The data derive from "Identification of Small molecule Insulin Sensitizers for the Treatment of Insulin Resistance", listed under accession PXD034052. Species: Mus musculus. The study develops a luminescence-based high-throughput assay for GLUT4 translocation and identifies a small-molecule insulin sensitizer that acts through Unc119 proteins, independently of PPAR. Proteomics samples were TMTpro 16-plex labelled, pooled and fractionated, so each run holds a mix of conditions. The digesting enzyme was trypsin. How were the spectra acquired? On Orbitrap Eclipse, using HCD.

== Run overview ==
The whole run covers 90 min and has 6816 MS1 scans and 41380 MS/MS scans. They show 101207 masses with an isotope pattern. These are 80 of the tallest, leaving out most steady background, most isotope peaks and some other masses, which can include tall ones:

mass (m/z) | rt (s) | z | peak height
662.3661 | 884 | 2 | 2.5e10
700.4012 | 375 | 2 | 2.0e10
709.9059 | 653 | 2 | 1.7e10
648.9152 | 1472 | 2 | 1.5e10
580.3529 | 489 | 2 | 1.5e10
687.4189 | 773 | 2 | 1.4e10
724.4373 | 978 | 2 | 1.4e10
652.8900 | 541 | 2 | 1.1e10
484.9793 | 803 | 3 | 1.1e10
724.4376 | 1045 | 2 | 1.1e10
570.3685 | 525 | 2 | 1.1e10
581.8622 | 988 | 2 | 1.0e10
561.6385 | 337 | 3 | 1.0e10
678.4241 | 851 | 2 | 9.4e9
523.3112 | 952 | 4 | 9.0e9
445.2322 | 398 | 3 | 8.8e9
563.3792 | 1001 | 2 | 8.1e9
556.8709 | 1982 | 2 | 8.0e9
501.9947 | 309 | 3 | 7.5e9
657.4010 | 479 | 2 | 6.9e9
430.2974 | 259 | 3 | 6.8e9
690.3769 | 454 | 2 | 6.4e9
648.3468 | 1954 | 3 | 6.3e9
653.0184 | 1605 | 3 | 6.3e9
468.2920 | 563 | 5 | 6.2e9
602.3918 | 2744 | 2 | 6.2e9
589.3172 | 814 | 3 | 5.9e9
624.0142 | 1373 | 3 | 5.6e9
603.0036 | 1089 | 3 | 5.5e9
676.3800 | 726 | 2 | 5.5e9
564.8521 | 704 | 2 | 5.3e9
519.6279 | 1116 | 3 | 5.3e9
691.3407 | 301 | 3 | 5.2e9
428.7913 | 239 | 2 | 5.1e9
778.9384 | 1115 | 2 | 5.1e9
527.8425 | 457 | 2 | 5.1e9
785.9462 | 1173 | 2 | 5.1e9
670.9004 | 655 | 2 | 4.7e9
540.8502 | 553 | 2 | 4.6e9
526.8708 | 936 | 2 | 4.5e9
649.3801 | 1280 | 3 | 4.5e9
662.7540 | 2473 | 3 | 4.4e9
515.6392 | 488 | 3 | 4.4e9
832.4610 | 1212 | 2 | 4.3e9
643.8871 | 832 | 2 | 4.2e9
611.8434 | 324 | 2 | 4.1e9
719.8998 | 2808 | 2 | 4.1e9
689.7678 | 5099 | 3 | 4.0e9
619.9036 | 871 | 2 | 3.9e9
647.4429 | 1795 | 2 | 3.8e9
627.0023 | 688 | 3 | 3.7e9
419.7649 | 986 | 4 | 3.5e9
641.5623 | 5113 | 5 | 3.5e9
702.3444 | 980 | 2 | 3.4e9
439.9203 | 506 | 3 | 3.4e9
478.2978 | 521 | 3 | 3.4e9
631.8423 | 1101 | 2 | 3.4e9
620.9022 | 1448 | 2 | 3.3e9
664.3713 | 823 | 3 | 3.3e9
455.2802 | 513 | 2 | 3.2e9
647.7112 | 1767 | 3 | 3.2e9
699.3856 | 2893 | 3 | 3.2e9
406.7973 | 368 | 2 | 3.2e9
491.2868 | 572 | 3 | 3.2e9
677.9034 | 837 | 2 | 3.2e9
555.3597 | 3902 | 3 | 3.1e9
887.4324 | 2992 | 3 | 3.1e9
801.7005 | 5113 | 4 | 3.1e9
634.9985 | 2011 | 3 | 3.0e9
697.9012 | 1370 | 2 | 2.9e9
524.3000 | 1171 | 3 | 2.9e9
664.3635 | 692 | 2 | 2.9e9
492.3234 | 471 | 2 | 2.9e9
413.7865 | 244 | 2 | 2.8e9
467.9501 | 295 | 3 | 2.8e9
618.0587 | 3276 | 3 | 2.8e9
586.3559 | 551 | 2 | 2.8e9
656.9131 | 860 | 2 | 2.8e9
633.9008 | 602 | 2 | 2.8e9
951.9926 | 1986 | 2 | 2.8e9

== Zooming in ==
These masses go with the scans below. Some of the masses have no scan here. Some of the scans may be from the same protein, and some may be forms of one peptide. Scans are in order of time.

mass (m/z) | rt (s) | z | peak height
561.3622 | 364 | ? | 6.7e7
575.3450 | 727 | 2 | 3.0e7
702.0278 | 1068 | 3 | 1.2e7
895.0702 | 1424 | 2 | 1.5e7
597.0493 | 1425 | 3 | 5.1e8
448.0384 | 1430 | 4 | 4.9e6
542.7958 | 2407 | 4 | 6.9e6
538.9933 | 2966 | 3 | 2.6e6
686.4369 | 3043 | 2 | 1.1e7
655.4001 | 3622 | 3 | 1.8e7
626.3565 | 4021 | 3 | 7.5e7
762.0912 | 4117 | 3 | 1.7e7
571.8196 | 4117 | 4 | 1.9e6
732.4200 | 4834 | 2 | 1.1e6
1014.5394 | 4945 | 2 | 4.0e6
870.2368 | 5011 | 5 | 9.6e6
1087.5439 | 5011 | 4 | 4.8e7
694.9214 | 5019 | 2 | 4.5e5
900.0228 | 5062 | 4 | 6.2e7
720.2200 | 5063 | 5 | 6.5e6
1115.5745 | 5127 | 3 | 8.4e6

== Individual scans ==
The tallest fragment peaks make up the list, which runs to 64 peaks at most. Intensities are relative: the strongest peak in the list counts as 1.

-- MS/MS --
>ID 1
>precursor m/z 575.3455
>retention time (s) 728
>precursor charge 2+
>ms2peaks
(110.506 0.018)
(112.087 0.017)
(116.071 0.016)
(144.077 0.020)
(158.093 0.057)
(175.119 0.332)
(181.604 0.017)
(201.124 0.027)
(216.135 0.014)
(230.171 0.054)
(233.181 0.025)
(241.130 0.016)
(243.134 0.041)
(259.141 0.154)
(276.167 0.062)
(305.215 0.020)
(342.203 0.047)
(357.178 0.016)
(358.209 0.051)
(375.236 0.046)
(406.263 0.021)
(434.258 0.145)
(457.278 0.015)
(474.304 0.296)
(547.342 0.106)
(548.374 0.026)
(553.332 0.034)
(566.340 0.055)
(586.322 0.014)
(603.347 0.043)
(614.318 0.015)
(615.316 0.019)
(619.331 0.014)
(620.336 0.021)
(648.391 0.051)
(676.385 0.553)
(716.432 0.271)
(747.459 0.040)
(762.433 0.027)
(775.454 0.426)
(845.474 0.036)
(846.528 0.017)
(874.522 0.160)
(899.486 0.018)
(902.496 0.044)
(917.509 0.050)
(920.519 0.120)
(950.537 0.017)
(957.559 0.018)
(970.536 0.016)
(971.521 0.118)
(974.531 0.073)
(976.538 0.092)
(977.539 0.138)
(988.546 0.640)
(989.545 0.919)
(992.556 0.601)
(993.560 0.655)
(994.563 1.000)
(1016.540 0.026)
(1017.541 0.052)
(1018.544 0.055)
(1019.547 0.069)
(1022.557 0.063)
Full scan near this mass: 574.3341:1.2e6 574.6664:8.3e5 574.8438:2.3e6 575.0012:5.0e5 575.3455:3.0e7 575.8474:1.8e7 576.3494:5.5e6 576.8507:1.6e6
Leading candidate: [TMTpro]-ELEVVTR [0.95]
From: Urokinase plasminogen activator surface receptor (Plaur, P35456)
Labelled peaks: 175.119 y1+ | 276.167 y2+ | 375.236 y3+ | 474.304 y4+ | 603.347 y5+ | 716.432 y6+ | 434.258 b1+ | 547.342 b2+ | 676.385 b3+ | 775.454 b4+ | 874.522 b5+ | 158.093 y1-NH3+ | 259.141 y2-NH3+ | 358.209 y3-NH3+ | 457.278 y4-NH3+ | 586.322 y5-NH3+ | 957.559 b6-H2O+ | 406.263 a1+ | 648.391 a3+ | 747.459 a4+ | 846.528 a5+ | 566.340 p-H2O++ | 342.203 int. LEV | 112.087 imm. R-NH3 | 305.215 whole tag

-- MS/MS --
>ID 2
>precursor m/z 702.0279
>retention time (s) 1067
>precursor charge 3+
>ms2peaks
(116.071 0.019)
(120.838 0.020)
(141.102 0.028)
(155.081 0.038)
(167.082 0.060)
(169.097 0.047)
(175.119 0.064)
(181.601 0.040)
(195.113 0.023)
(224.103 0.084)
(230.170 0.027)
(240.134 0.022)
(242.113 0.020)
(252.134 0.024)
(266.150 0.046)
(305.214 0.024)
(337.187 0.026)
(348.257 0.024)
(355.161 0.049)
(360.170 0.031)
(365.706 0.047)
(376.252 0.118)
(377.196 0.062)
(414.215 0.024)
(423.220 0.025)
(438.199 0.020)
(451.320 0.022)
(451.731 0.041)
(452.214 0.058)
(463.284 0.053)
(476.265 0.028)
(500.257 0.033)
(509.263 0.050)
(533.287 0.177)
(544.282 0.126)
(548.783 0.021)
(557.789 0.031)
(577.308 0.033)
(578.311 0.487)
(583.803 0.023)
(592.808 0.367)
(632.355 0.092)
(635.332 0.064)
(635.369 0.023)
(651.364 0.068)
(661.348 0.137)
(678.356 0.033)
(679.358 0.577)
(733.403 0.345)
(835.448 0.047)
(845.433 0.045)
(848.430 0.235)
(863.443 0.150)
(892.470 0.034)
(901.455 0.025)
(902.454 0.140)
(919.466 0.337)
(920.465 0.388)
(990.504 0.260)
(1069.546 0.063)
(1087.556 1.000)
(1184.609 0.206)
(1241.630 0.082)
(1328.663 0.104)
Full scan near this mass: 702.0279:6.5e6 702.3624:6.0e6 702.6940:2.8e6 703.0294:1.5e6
Leading candidate: [TMTpro]-ASDTPSGPPAADTVGVAMR [0.99]
From: RNA polymerase II-associated protein 1 (Rpap1, Q80TE0)
Labelled peaks: 175.119 y1+ | 377.196 y3+ | 476.265 y4+ | 533.287 y5+ | 632.355 y6+ | 733.403 y7+ | 848.430 y8+ | 919.466 y9+ | 990.504 y10+ | 1087.556 y11+ | 544.282 y11++ | 1184.609 y12+ | 592.808 y12++ | 1241.630 y13+ | 1328.663 y14+ | 376.252 b1+ | 463.284 b2+ | 578.311 b3+ | 679.358 b4+ | 863.443 b6+ | 920.465 b7+ | 360.170 y3-NH3+ | 901.455 y9-H2O+ | 1069.546 y11-H2O+ | 583.803 y12-H2O++ | 661.348 b4-H2O+ | 845.433 b6-H2O+ | 902.454 b7-H2O+ | 348.257 a1+ | 651.364 a4+ | 835.448 a6+ | 892.470 a7+ | 141.102 int. PA-CO | 155.081 int. GP | 169.097 int. PA | 195.113 int. PP | 224.103 int. PSG-H2O | 240.134 int. PAA | 242.113 int. PSG | 252.134 int. GPP | 266.150 int. PPA | 337.187 int. PPAA | 355.161 int. PAAD | 452.214 int. PPAAD | 305.214 whole tag

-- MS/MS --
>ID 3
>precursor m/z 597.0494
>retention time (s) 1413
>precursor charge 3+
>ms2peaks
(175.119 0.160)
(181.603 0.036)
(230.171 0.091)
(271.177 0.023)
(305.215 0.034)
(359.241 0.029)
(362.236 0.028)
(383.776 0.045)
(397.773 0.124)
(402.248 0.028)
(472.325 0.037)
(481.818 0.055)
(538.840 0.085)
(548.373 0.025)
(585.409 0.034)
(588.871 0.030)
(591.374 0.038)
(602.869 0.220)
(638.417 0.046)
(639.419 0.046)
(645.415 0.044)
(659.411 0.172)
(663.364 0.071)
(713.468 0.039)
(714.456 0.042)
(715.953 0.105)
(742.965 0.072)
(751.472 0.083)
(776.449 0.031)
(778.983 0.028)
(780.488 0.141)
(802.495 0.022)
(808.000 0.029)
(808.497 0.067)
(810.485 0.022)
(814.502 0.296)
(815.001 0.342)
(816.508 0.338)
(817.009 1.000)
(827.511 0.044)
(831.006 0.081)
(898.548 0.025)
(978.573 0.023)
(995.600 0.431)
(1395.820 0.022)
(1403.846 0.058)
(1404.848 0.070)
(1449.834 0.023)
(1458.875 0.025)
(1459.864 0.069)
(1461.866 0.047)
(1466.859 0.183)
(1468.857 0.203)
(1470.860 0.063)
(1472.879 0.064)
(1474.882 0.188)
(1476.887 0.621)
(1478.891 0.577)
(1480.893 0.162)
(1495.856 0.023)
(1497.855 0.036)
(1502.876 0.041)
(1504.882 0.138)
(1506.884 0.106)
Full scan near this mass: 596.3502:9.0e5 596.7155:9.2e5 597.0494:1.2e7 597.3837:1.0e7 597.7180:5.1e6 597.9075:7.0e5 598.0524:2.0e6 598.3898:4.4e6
Leading candidate: [TMTpro]-GK[TMTpro]PANQLLALR [0.99]
From: Phospholipase A-2-activating protein (Plaa, P27612)
Labelled peaks: 175.119 y1+ | 359.241 y3+ | 472.325 y4+ | 585.409 y5+ | 713.468 y6+ | 827.511 y7+ | 898.548 y8+ | 995.600 y9+ | 714.456 y10++ | 362.236 b1+ | 397.773 b2++ | 481.818 b4++ | 538.840 b5++ | 602.869 b6++ | 659.411 b7++ | 715.953 b8++ | 751.472 b9++ | 271.177 y2-NH3+ | 810.485 y7-NH3+ | 978.573 y9-NH3+ | 742.965 b9-NH3++ | 591.374 p-NH3+++ | 305.215 whole tag

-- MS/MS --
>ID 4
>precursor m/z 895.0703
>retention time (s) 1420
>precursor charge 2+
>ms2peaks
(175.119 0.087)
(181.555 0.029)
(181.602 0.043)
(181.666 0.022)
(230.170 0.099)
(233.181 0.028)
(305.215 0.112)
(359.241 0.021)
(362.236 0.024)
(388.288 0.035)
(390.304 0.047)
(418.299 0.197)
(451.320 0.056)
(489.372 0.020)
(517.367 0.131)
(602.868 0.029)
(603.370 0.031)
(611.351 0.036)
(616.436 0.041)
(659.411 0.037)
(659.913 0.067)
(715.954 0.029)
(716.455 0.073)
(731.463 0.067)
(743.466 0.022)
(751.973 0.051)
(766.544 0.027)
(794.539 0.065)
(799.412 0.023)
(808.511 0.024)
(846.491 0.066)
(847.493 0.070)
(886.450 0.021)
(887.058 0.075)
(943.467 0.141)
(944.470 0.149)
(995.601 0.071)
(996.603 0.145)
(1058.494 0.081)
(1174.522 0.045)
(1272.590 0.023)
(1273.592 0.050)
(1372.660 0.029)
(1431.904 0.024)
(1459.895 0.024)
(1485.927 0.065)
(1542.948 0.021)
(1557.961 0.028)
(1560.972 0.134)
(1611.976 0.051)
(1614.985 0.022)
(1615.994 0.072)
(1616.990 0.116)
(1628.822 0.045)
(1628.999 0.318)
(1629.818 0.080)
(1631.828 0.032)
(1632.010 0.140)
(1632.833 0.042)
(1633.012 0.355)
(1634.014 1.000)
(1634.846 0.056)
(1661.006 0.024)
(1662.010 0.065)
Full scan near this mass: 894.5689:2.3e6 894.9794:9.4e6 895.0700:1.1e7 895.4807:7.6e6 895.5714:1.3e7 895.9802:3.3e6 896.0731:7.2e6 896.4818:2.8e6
The same neutral mass as scan 3, at another charge and at about the same time. The peaks in common include that scan's b1+, b6++, b7++, b8++, y1+, y3+ and y9+.
Leading candidate: [TMTpro]-GK[TMTpro]PANQLLALR [0.90]
From: Phospholipase A-2-activating protein (Plaa, P27612)
Labelled peaks: 175.119 y1+ | 359.241 y3+ | 995.601 y9+ | 362.236 b1+ | 794.539 b2+ | 602.868 b6++ | 659.411 b7++ | 715.954 b8++ | 766.544 a2+ | 305.215 whole tag | 603.370 b6++ M+1

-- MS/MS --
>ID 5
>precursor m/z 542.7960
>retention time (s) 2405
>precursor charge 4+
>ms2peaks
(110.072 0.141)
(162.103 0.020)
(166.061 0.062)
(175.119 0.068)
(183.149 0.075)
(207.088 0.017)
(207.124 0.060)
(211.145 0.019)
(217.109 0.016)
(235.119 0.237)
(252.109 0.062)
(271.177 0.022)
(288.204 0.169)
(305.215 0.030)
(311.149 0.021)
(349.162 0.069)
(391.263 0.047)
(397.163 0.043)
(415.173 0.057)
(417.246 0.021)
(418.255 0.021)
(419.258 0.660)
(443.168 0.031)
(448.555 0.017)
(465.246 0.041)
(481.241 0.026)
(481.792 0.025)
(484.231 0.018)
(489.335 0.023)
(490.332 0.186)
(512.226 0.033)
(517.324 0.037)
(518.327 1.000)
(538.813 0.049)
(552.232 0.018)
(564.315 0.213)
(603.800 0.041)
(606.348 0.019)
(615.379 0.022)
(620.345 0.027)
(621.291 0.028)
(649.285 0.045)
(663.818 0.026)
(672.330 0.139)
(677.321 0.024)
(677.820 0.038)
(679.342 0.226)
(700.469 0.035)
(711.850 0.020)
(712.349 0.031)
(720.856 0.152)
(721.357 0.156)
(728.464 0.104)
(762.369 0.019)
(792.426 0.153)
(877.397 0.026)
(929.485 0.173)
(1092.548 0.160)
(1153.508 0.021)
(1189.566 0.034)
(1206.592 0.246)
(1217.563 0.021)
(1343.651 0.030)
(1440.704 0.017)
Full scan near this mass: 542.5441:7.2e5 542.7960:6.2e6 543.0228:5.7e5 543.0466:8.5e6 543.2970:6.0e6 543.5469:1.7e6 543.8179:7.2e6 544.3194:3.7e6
Leading candidate: [TMTpro]-NVPLPHNYHIDFEIR [0.99]
From: FAST kinase domain-containing protein 2, mitochondrial (Fastkd2, Q922E6)
Labelled peaks: 175.119 y1+ | 288.204 y2+ | 417.246 y3+ | 564.315 y4+ | 679.342 y5+ | 792.426 y6+ | 929.485 y7+ | 465.246 y7++ | 1092.548 y8+ | 1206.592 y9+ | 603.800 y9++ | 1343.651 y10+ | 672.330 y10++ | 448.555 y10+++ | 1440.704 y11+ | 720.856 y11++ | 419.258 b1+ | 518.327 b2+ | 615.379 b3+ | 728.464 b4+ | 481.792 b6++ | 538.813 b7++ | 620.345 b8++ | 271.177 y2-NH3+ | 1189.566 y9-NH3+ | 663.818 y10-NH3++ | 711.850 y11-H2O++ | 712.349 y11-NH3++ | 391.263 a1+ | 490.332 a2+ | 700.469 a4+ | 183.149 int. PL-CO | 207.124 int. PH-CO | 211.145 int. PL | 235.119 int. PH | 252.109 int. HN | 349.162 int. PHN | 415.173 int. HNY | 512.226 int. PHNY | 552.232 int. HNYH | 649.285 int. PHNYH | 762.369 int. PHNYHI | 110.072 imm. H | 305.215 whole tag | 721.357 y11++ M+1

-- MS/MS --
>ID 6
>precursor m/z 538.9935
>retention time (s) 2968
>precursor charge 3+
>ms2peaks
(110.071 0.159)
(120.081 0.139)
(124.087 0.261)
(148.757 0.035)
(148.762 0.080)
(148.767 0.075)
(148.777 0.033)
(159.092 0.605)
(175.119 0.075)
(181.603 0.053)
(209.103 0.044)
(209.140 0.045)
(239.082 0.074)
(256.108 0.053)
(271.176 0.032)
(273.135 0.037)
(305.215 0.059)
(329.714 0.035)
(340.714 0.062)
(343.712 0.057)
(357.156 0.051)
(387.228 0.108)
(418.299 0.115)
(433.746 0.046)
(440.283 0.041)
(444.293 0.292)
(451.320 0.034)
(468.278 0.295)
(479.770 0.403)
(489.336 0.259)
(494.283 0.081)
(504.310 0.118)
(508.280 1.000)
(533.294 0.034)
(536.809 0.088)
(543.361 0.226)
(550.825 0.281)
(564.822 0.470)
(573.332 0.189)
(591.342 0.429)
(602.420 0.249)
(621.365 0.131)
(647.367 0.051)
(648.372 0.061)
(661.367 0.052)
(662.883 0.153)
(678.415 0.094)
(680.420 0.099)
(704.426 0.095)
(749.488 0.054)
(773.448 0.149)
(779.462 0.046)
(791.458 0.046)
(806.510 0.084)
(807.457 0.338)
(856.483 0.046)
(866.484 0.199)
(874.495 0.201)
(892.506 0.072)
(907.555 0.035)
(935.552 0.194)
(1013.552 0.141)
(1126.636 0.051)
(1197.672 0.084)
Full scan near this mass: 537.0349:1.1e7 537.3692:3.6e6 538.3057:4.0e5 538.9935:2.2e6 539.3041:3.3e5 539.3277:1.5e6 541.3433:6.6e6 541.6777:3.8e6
Leading candidate: [TMTpro]-LALFGEHVGVLR [0.99]
From: RNA polymerase II-associated protein 1 (Rpap1, Q80TE0)
Labelled peaks: 175.119 y1+ | 444.293 y4+ | 543.361 y5+ | 680.420 y6+ | 340.714 y6++ | 866.484 y8+ | 433.746 y8++ | 1013.552 y9+ | 1126.636 y10+ | 1197.672 y11+ | 418.299 b1+ | 489.336 b2+ | 602.420 b3+ | 749.488 b4+ | 806.510 b5+ | 935.552 b6+ | 536.809 b7++ | 271.176 y2-NH3+ | 791.458 y7-H2O+ | 907.555 a6+ | 110.071 imm. H | 120.081 imm. F | 305.215 whole tag

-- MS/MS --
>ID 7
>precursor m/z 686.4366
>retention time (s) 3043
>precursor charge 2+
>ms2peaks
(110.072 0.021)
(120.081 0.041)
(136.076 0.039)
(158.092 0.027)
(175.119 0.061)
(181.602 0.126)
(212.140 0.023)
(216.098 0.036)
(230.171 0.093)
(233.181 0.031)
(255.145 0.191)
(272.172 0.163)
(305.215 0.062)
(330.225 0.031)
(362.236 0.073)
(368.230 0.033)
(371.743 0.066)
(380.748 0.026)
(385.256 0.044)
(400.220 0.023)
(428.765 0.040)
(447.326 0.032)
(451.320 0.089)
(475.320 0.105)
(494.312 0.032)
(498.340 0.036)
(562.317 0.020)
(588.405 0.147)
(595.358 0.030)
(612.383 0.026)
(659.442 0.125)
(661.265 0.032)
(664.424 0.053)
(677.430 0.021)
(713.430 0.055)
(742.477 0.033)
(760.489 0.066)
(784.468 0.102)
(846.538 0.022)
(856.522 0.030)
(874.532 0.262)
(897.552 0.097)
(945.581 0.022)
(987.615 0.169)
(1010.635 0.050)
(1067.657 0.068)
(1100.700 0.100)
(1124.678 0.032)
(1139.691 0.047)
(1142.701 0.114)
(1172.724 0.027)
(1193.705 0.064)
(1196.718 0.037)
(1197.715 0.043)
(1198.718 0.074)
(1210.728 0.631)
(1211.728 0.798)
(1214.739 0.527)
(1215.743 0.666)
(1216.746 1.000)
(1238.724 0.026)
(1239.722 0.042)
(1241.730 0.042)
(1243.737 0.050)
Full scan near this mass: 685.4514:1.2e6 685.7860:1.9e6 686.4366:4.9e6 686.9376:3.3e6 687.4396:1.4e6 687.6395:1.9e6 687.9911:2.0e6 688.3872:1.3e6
Leading candidate: [TMTpro]-GLLATNLLPR [0.99]
From: RNA polymerase II-associated protein 1 (Rpap1, Q80TE0)
Labelled peaks: 175.119 y1+ | 272.172 y2+ | 385.256 y3+ | 498.340 y4+ | 612.383 y5+ | 713.430 y6+ | 784.468 y7+ | 897.552 y8+ | 1010.635 y9+ | 362.236 b1+ | 475.320 b2+ | 588.405 b3+ | 659.442 b4+ | 760.489 b5+ | 874.532 b6+ | 987.615 b7+ | 1100.700 b8+ | 158.092 y1-NH3+ | 255.145 y2-NH3+ | 368.230 y3-NH3+ | 595.358 y5-NH3+ | 742.477 b5-H2O+ | 856.522 b6-H2O+ | 447.326 a2+ | 846.538 a6+ | 677.430 p-H2O++ | 400.220 int. LATN | 305.215 whole tag

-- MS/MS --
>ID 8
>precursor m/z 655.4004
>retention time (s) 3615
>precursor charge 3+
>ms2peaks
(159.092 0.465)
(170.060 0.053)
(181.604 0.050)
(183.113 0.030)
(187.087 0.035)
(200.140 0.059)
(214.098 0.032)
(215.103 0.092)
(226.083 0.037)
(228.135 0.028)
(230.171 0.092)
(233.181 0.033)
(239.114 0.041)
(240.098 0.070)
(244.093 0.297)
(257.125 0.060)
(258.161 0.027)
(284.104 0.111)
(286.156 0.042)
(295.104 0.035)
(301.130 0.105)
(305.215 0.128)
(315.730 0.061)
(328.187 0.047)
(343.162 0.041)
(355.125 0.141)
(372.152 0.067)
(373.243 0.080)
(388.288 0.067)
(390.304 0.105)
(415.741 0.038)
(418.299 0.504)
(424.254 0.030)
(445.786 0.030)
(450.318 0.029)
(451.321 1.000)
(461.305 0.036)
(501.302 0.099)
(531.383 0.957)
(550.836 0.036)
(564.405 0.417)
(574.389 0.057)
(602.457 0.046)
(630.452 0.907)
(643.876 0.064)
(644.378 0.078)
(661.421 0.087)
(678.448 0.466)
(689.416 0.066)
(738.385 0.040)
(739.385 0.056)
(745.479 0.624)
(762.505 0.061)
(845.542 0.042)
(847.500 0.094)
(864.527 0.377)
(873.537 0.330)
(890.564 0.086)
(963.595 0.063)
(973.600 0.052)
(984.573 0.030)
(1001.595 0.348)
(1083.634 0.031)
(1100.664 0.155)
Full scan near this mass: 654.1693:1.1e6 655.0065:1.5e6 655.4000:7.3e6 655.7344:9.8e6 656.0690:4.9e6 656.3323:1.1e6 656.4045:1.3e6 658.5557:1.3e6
Leading candidate: [TMTpro]-ILVDQQVWNIK[TMTpro] [0.99]
From: FAST kinase domain-containing protein 2, mitochondrial (Fastkd2, Q922E6)
Labelled peaks: 451.321 y1+ | 564.405 y2+ | 678.448 y3+ | 864.527 y4+ | 963.595 y5+ | 418.299 b1+ | 531.383 b2+ | 630.452 b3+ | 745.479 b4+ | 873.537 b5+ | 1001.595 b6+ | 1100.664 b7+ | 661.421 y3-NH3+ | 847.500 y4-NH3+ | 424.254 y4-NH3++ | 984.573 b6-NH3+ | 1083.634 b7-NH3+ | 390.304 a1+ | 602.457 a3+ | 845.542 a5+ | 973.600 a6+ | 200.140 int. QV-CO | 215.103 int. VD | 228.135 int. QV | 244.093 int. DQ | 257.125 int. QQ | 258.161 int. VW-CO | 286.156 int. VW | 301.130 int. WN | 328.187 int. LVD | 343.162 int. VDQ | 372.152 int. DQQ | 159.092 imm. W | 305.215 whole tag

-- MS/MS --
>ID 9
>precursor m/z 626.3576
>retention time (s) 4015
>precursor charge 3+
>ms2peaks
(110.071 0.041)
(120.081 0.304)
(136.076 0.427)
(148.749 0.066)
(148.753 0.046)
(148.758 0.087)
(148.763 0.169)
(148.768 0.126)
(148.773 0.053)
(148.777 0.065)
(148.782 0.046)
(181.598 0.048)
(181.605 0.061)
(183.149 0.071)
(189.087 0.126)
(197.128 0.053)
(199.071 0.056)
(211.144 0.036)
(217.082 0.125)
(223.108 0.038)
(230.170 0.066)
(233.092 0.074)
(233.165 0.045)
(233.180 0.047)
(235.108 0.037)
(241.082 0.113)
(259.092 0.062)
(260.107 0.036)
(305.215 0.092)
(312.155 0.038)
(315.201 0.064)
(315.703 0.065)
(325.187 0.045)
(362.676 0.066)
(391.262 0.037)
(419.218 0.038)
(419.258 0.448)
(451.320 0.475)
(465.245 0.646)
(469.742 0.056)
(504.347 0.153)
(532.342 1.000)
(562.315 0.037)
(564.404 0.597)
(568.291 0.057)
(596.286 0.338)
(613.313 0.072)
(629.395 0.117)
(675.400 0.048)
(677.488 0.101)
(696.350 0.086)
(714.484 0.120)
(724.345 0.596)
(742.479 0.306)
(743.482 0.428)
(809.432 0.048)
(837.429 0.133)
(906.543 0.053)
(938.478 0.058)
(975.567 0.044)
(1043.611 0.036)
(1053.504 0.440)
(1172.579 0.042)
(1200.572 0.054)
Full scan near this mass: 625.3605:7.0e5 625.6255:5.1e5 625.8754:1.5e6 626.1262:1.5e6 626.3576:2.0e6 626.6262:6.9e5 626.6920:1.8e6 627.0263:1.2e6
Leading candidate: [TMTpro]-C[Carbamidomethyl]MQLTDFILK[TMTpro] [0.99]
From: Large ribosomal subunit protein eL14 (Rpl14, Q9CR57)
Labelled peaks: 451.320 y1+ | 564.404 y2+ | 677.488 y3+ | 465.245 b1+ | 596.286 b2+ | 724.345 b3+ | 837.429 b4+ | 938.478 b5+ | 1053.504 b6+ | 1200.572 b7+ | 568.291 a2+ | 696.350 a3+ | 809.432 a4+ | 1172.579 a7+ | 189.087 int. TD-CO | 199.071 int. TD-H2O | 217.082 int. TD | 260.107 int. MQ | 120.081 imm. F | 305.215 whole tag

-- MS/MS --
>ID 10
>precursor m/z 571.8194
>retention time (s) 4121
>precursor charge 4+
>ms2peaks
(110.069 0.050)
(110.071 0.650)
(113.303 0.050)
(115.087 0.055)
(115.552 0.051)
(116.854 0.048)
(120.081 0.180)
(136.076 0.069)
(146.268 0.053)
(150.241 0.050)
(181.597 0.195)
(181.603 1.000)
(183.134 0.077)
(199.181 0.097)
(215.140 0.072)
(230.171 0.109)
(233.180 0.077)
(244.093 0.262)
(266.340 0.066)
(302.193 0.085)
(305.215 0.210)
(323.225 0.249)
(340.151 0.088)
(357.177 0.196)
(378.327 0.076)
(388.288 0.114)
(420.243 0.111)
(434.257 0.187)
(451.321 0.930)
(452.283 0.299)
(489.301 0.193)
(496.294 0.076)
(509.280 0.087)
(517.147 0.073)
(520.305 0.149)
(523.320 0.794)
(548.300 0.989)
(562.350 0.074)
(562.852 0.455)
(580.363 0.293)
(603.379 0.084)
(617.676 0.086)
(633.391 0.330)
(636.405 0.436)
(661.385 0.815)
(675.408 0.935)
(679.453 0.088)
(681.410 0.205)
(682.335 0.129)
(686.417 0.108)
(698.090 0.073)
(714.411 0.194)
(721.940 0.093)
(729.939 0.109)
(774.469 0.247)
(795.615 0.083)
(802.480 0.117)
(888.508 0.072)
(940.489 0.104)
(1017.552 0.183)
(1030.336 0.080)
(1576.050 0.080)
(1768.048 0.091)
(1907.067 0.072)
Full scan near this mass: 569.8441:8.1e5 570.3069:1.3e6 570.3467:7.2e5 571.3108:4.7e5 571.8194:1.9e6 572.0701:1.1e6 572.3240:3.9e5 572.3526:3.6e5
Leading candidate: [TMTpro]-ENIINELLTSGDTEK[TMTpro] [0.99]
From: FAST kinase domain-containing protein 2, mitochondrial (Fastkd2, Q922E6)
Labelled peaks: 451.321 y1+ | 580.363 y2+ | 681.410 y3+ | 940.489 y6+ | 434.257 b1+ | 548.300 b2+ | 661.385 b3+ | 774.469 b4+ | 888.508 b5+ | 1017.552 b6+ | 562.350 y2-H2O+ | 520.305 a2+ | 633.391 a3+ | 357.177 int. INE | 305.215 whole tag

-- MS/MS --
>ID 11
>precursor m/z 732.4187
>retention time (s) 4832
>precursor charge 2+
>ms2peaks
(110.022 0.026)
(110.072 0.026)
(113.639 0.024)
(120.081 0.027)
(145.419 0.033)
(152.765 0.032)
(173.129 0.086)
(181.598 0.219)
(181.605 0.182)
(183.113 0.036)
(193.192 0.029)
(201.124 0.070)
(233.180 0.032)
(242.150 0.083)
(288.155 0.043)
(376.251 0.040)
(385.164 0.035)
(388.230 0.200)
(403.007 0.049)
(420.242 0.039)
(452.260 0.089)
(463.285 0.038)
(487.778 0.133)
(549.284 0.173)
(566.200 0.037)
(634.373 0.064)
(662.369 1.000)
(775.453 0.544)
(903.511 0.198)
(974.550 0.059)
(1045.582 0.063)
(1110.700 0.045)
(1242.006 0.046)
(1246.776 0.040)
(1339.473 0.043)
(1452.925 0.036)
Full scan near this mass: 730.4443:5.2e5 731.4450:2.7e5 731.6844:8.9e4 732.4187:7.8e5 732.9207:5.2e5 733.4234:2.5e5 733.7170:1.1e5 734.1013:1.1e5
Leading candidate: [TMTpro]-DELLQAALSLS [0.99]
From: D-glutamate cyclase, mitochondrial (Dglucy, Q8BH86)
Labelled peaks: 420.242 b1+ | 549.284 b2+ | 662.369 b3+ | 775.453 b4+ | 903.511 b5+ | 974.550 b6+ | 1045.582 b7+ | 201.124 y2-H2O+ | 288.155 y3-H2O+ | 634.373 a3+ | 242.150 int. LQ

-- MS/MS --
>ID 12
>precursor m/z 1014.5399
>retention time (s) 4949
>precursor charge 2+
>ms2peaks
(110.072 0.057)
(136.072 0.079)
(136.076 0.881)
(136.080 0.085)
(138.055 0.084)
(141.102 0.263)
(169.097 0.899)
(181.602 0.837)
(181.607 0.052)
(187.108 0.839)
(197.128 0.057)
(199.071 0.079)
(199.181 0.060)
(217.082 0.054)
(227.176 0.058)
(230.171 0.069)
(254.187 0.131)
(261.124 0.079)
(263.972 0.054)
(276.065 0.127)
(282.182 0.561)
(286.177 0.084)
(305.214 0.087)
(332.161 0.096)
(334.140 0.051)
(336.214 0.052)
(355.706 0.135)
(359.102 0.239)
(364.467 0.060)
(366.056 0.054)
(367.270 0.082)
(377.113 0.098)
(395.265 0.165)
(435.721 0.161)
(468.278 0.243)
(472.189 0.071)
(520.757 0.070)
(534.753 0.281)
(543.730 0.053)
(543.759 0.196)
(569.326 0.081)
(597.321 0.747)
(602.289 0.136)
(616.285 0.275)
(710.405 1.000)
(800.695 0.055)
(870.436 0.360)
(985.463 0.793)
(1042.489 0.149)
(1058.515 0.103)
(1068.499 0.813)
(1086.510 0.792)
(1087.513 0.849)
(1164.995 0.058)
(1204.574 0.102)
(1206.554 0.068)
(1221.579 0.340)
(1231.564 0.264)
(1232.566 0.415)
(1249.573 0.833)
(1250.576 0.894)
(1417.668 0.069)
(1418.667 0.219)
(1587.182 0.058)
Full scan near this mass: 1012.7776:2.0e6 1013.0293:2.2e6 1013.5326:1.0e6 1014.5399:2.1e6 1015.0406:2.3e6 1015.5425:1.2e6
Leading candidate: [TMTpro]-YELC[Carbamidomethyl]DTYPALLVVPA [0.99]
From: Phosphatidylinositol-3,5-bisphosphate 3-phosphatase MTMR2 (Mtmr2, Q9Z2D1)
Labelled peaks: 187.108 y2+ | 286.177 y3+ | 468.278 b1+ | 597.321 b2+ | 710.405 b3+ | 870.436 b4+ | 985.463 b5+ | 1086.510 b6+ | 1249.573 b7+ | 1417.668 b9+ | 169.097 y2-H2O+ | 1068.499 b6-H2O+ | 1231.564 b7-H2O+ | 569.326 a2+ | 1058.515 a6+ | 1221.579 a7+ | 197.128 int. VP | 199.071 int. DT-H2O | 199.181 int. LL-CO | 217.082 int. DT | 227.176 int. LL | 261.124 int. YP | 276.065 int. C[Carbamidomethyl]D | 282.182 int. PAL | 332.161 int. YPA | 359.102 int. C[Carbamidomethyl]DT-H2O | 377.113 int. C[Carbamidomethyl]DT | 395.265 int. PALL | 136.076 imm. Y | 305.214 whole tag | 1087.513 b6+ M+1 | 1250.576 b7+ M+1

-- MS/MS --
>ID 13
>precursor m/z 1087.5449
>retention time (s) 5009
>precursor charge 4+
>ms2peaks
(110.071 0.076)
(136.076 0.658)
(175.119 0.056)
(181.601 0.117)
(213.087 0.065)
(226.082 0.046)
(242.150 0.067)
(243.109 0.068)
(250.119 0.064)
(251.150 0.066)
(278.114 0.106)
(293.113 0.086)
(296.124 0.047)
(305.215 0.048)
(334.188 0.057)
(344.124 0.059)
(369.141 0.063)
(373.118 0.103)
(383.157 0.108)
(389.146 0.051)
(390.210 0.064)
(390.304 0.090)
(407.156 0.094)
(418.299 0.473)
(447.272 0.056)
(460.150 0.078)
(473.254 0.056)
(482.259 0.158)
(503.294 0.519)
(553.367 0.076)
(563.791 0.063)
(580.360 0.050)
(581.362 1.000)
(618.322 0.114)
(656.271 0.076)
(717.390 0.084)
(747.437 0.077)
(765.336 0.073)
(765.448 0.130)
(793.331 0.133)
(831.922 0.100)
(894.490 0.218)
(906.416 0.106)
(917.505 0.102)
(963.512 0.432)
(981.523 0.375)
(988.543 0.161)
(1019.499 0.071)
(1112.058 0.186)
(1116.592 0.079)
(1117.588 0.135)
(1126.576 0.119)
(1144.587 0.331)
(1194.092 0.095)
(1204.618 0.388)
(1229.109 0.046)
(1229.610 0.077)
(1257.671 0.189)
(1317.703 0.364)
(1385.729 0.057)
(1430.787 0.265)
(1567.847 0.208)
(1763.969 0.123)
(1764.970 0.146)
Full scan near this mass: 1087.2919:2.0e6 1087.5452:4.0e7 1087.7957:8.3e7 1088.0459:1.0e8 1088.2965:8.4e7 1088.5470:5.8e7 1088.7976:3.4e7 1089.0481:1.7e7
Leading candidate: [TMTpro]-LYPSESYLQNYEVAYPDC[Carbamidomethyl]SPVHLISEASLVDLNTR [0.99]
From: Mitochondrial amidoxime reducing component 2 (Mtarc2, Q922Q1)
Labelled peaks: 175.119 y1+ | 390.210 y3+ | 503.294 y4+ | 618.322 y5+ | 717.390 y6+ | 917.505 y8+ | 988.543 y9+ | 1117.588 y10+ | 1204.618 y11+ | 1317.703 y12+ | 1430.787 y13+ | 1567.847 y14+ | 1763.969 y16+ | 1112.058 y20++ | 1229.109 y22++ | 418.299 b1+ | 581.362 b2+ | 765.448 b4+ | 894.490 b5+ | 981.523 b6+ | 1144.587 b7+ | 1257.671 b8+ | 1385.729 b9+ | 747.437 b4-H2O+ | 963.512 b6-H2O+ | 1126.576 b7-H2O+ | 390.304 a1+ | 553.367 a2+ | 1116.592 a7+ | 213.087 int. PD | 242.150 int. LQ | 243.109 int. QN | 250.119 int. NY-CO | 251.150 int. HL | 278.114 int. NY | 293.113 int. YE | 334.188 int. PVH | 373.118 int. PDC[Carbamidomethyl] | 389.146 int. NYE-H2O | 407.156 int. NYE | 447.272 int. PVHL | 460.150 int. PDC[Carbamidomethyl]S | 656.271 int. PDC[Carbamidomethyl]SPV | 110.071 imm. H | 136.076 imm. Y | 305.215 whole tag | 1229.610 y22++ M+1 | 1764.970 y16+ M+1

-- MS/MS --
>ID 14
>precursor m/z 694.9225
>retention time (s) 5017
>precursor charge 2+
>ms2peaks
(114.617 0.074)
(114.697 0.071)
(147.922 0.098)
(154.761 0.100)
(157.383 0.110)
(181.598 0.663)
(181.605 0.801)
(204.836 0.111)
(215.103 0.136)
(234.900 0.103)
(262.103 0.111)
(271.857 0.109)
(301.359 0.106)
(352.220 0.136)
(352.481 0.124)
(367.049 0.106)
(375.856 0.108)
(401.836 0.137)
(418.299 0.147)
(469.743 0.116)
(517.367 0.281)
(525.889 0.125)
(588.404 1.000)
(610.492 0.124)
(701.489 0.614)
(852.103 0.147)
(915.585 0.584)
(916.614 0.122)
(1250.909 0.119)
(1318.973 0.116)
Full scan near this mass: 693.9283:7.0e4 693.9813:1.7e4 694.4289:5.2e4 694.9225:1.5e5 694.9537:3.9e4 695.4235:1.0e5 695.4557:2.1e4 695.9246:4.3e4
Leading candidate: [TMTpro]-LVAIVDVIDQ [0.99]
From: Large ribosomal subunit protein eL14 (Rpl14, Q9CR57)
Labelled peaks: 262.103 y2+ | 418.299 b1+ | 517.367 b2+ | 588.404 b3+ | 701.489 b4+ | 915.585 b6+ | 215.103 int. VD

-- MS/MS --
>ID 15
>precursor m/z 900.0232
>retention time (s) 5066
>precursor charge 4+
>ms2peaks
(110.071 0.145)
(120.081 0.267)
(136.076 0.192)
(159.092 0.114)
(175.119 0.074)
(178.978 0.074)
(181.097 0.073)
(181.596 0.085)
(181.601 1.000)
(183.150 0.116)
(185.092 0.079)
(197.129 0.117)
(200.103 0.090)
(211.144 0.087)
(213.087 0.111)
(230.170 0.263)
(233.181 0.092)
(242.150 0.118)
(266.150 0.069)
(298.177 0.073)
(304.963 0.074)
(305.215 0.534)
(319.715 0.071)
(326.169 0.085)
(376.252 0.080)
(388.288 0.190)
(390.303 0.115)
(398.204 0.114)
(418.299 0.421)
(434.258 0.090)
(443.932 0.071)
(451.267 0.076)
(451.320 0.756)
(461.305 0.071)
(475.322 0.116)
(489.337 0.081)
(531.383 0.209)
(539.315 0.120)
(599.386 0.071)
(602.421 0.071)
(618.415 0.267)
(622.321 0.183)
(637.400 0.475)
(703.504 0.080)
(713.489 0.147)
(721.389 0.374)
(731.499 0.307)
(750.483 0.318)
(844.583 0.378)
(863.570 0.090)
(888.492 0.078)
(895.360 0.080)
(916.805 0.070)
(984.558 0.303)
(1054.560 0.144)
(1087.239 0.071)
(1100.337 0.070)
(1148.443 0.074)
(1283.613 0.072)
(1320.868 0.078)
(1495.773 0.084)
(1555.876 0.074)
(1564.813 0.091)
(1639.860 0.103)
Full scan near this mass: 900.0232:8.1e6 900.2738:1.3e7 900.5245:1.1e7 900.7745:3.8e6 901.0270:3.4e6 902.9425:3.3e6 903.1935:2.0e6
Leading candidate: [TMTpro]-ILSLIC[Carbamidomethyl]NNSSEK[TMTpro]PTAQQLQILWK[TMTpro] [0.90]
From: Phospholipase A-2-activating protein (Plaa, P27612)
Labelled peaks: 451.320 y1+ | 637.400 y2+ | 750.483 y3+ | 863.570 y4+ | 418.299 b1+ | 531.383 b2+ | 618.415 b3+ | 731.499 b4+ | 844.583 b5+ | 984.558 b12++ | 713.489 b4-H2O+ | 390.303 a1+ | 703.504 a4+ | 398.204 int. PTAQ | 159.092 imm. W | 305.215 whole tag

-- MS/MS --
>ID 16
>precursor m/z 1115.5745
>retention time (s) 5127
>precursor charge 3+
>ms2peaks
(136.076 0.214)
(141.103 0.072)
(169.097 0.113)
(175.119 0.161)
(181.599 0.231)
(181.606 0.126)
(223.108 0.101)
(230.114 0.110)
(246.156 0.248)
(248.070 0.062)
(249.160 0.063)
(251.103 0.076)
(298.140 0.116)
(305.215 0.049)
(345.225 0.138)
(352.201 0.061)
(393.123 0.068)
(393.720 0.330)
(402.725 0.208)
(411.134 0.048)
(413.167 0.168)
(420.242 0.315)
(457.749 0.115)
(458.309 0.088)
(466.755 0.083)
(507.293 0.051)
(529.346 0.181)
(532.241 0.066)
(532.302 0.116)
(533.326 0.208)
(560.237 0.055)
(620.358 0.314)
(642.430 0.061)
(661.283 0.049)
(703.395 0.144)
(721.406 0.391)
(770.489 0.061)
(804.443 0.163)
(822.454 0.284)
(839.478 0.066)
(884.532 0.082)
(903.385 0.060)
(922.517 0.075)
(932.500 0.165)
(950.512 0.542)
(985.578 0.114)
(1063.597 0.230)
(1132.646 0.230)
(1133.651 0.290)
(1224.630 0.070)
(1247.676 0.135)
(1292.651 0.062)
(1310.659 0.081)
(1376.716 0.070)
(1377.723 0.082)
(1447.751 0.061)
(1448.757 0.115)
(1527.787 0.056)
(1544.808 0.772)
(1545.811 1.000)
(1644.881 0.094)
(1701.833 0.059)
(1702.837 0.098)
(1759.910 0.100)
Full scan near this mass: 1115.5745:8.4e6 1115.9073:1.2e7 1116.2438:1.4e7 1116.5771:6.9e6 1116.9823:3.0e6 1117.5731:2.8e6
Leading candidate: [TMTpro]-DLSTTQLC[Carbamidomethyl]SYLDVPAEDFTNQIALVAR [0.99]
From: Signal peptide peptidase-like 2B (Sppl2b, Q3TD49)
Labelled peaks: 175.119 y1+ | 246.156 y2+ | 345.225 y3+ | 458.309 y4+ | 529.346 y5+ | 642.430 y6+ | 770.489 y7+ | 884.532 y8+ | 985.578 y9+ | 1132.646 y10+ | 1247.676 y11+ | 1376.716 y12+ | 1447.751 y13+ | 1544.808 y14+ | 420.242 b1+ | 533.326 b2+ | 620.358 b3+ | 721.406 b4+ | 822.454 b5+ | 950.512 b6+ | 1063.597 b7+ | 1310.659 b9+ | 1701.833 b12+ | 1527.787 y14-NH3+ | 703.395 b4-H2O+ | 804.443 b5-H2O+ | 932.500 b6-H2O+ | 1292.651 b9-H2O+ | 922.517 a6+ | 141.103 int. PA-CO | 169.097 int. PA | 223.108 int. SY-CO | 230.114 int. TQ | 248.070 int. C[Carbamidomethyl]S | 251.103 int. SY | 298.140 int. PAE | 393.123 int. C[Carbamidomethyl]SY-H2O | 411.134 int. C[Carbamidomethyl]SY | 413.167 int. PAED | 560.237 int. PAEDF | 661.283 int. PAEDFT | 136.076 imm. Y | 305.215 whole tag | 1133.651 y10+ M+1 | 1377.723 y12+ M+1 | 1545.811 y14+ M+1 | 1702.837 b12+ M+1

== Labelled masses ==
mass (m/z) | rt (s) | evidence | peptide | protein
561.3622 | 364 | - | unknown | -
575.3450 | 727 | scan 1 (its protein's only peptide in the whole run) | [TMTpro]-ELEVVTR | Plaur (rests on one peptide)
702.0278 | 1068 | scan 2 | [TMTpro]-ASDTPSGPPAADTVGVAMR | Rpap1
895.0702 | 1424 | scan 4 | [TMTpro]-GK[TMTpro]PANQLLALR | Plaa
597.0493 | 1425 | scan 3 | [TMTpro]-GK[TMTpro]PANQLLALR | Plaa
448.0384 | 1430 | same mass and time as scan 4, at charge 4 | [TMTpro]-GK[TMTpro]PANQLLALR | Plaa
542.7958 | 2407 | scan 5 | [TMTpro]-NVPLPHNYHIDFEIR | Fastkd2
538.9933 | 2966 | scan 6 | [TMTpro]-LALFGEHVGVLR | Rpap1
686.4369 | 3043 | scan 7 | [TMTpro]-GLLATNLLPR | Rpap1
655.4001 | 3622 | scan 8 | [TMTpro]-ILVDQQVWNIK[TMTpro] | Fastkd2
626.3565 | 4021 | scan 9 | [TMTpro]-C[Carbamidomethyl]MQLTDFILK[TMTpro] | Rpl14
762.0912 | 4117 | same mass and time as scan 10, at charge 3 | [TMTpro]-ENIINELLTSGDTEK[TMTpro] | Fastkd2
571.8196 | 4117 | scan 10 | [TMTpro]-ENIINELLTSGDTEK[TMTpro] | Fastkd2
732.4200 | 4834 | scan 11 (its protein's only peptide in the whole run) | [TMTpro]-DELLQAALSLS | Dglucy (rests on one peptide)
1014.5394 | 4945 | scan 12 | [TMTpro]-YELC[Carbamidomethyl]DTYPALLVVPA | Mtmr2
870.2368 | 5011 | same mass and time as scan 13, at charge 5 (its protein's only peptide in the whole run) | [TMTpro]-LYPSESYLQNYEVAYPDC[Carbamidomethyl]SPVHLISEASLVDLNTR | Mtarc2 (rests on one peptide)
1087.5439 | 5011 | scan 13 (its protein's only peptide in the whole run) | [TMTpro]-LYPSESYLQNYEVAYPDC[Carbamidomethyl]SPVHLISEASLVDLNTR | Mtarc2 (rests on one peptide)
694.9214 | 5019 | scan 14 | [TMTpro]-LVAIVDVIDQ | Rpl14
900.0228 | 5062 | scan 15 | [TMTpro]-ILSLIC[Carbamidomethyl]NNSSEK[TMTpro]PTAQQLQILWK[TMTpro] | Plaa
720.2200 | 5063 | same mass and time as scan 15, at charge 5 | [TMTpro]-ILSLIC[Carbamidomethyl]NNSSEK[TMTpro]PTAQQLQILWK[TMTpro] | Plaa
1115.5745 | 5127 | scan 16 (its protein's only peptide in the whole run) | [TMTpro]-DLSTTQLC[Carbamidomethyl]SYLDVPAEDFTNQIALVAR | Sppl2b (rests on one peptide)

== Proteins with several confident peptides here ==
- Scans 2, 6 and 7: 3 peptides of RNA polymerase II-associated protein 1 (Rpap1, Q80TE0). These scans cover residues 554-563, 1129-1147 and 1262-1273 of its 1409 residues.
- Scans 3, 4 and 15: 2 peptides of Phospholipase A-2-activating protein (Plaa, P27612). These scans cover residues 579-601 and 650-660 of its 794 residues.
- Scans 5, 8 and 10: 3 peptides of FAST kinase domain-containing protein 2, mitochondrial (Fastkd2, Q922E6). These scans cover residues 281-291, 507-521 and 578-592 of its 689 residues.
- Scans 9 and 14: 2 peptides of Large ribosomal subunit protein eL14 (Rpl14, Q9CR57). These scans cover residues 24-33 and 54-63 of its 217 residues.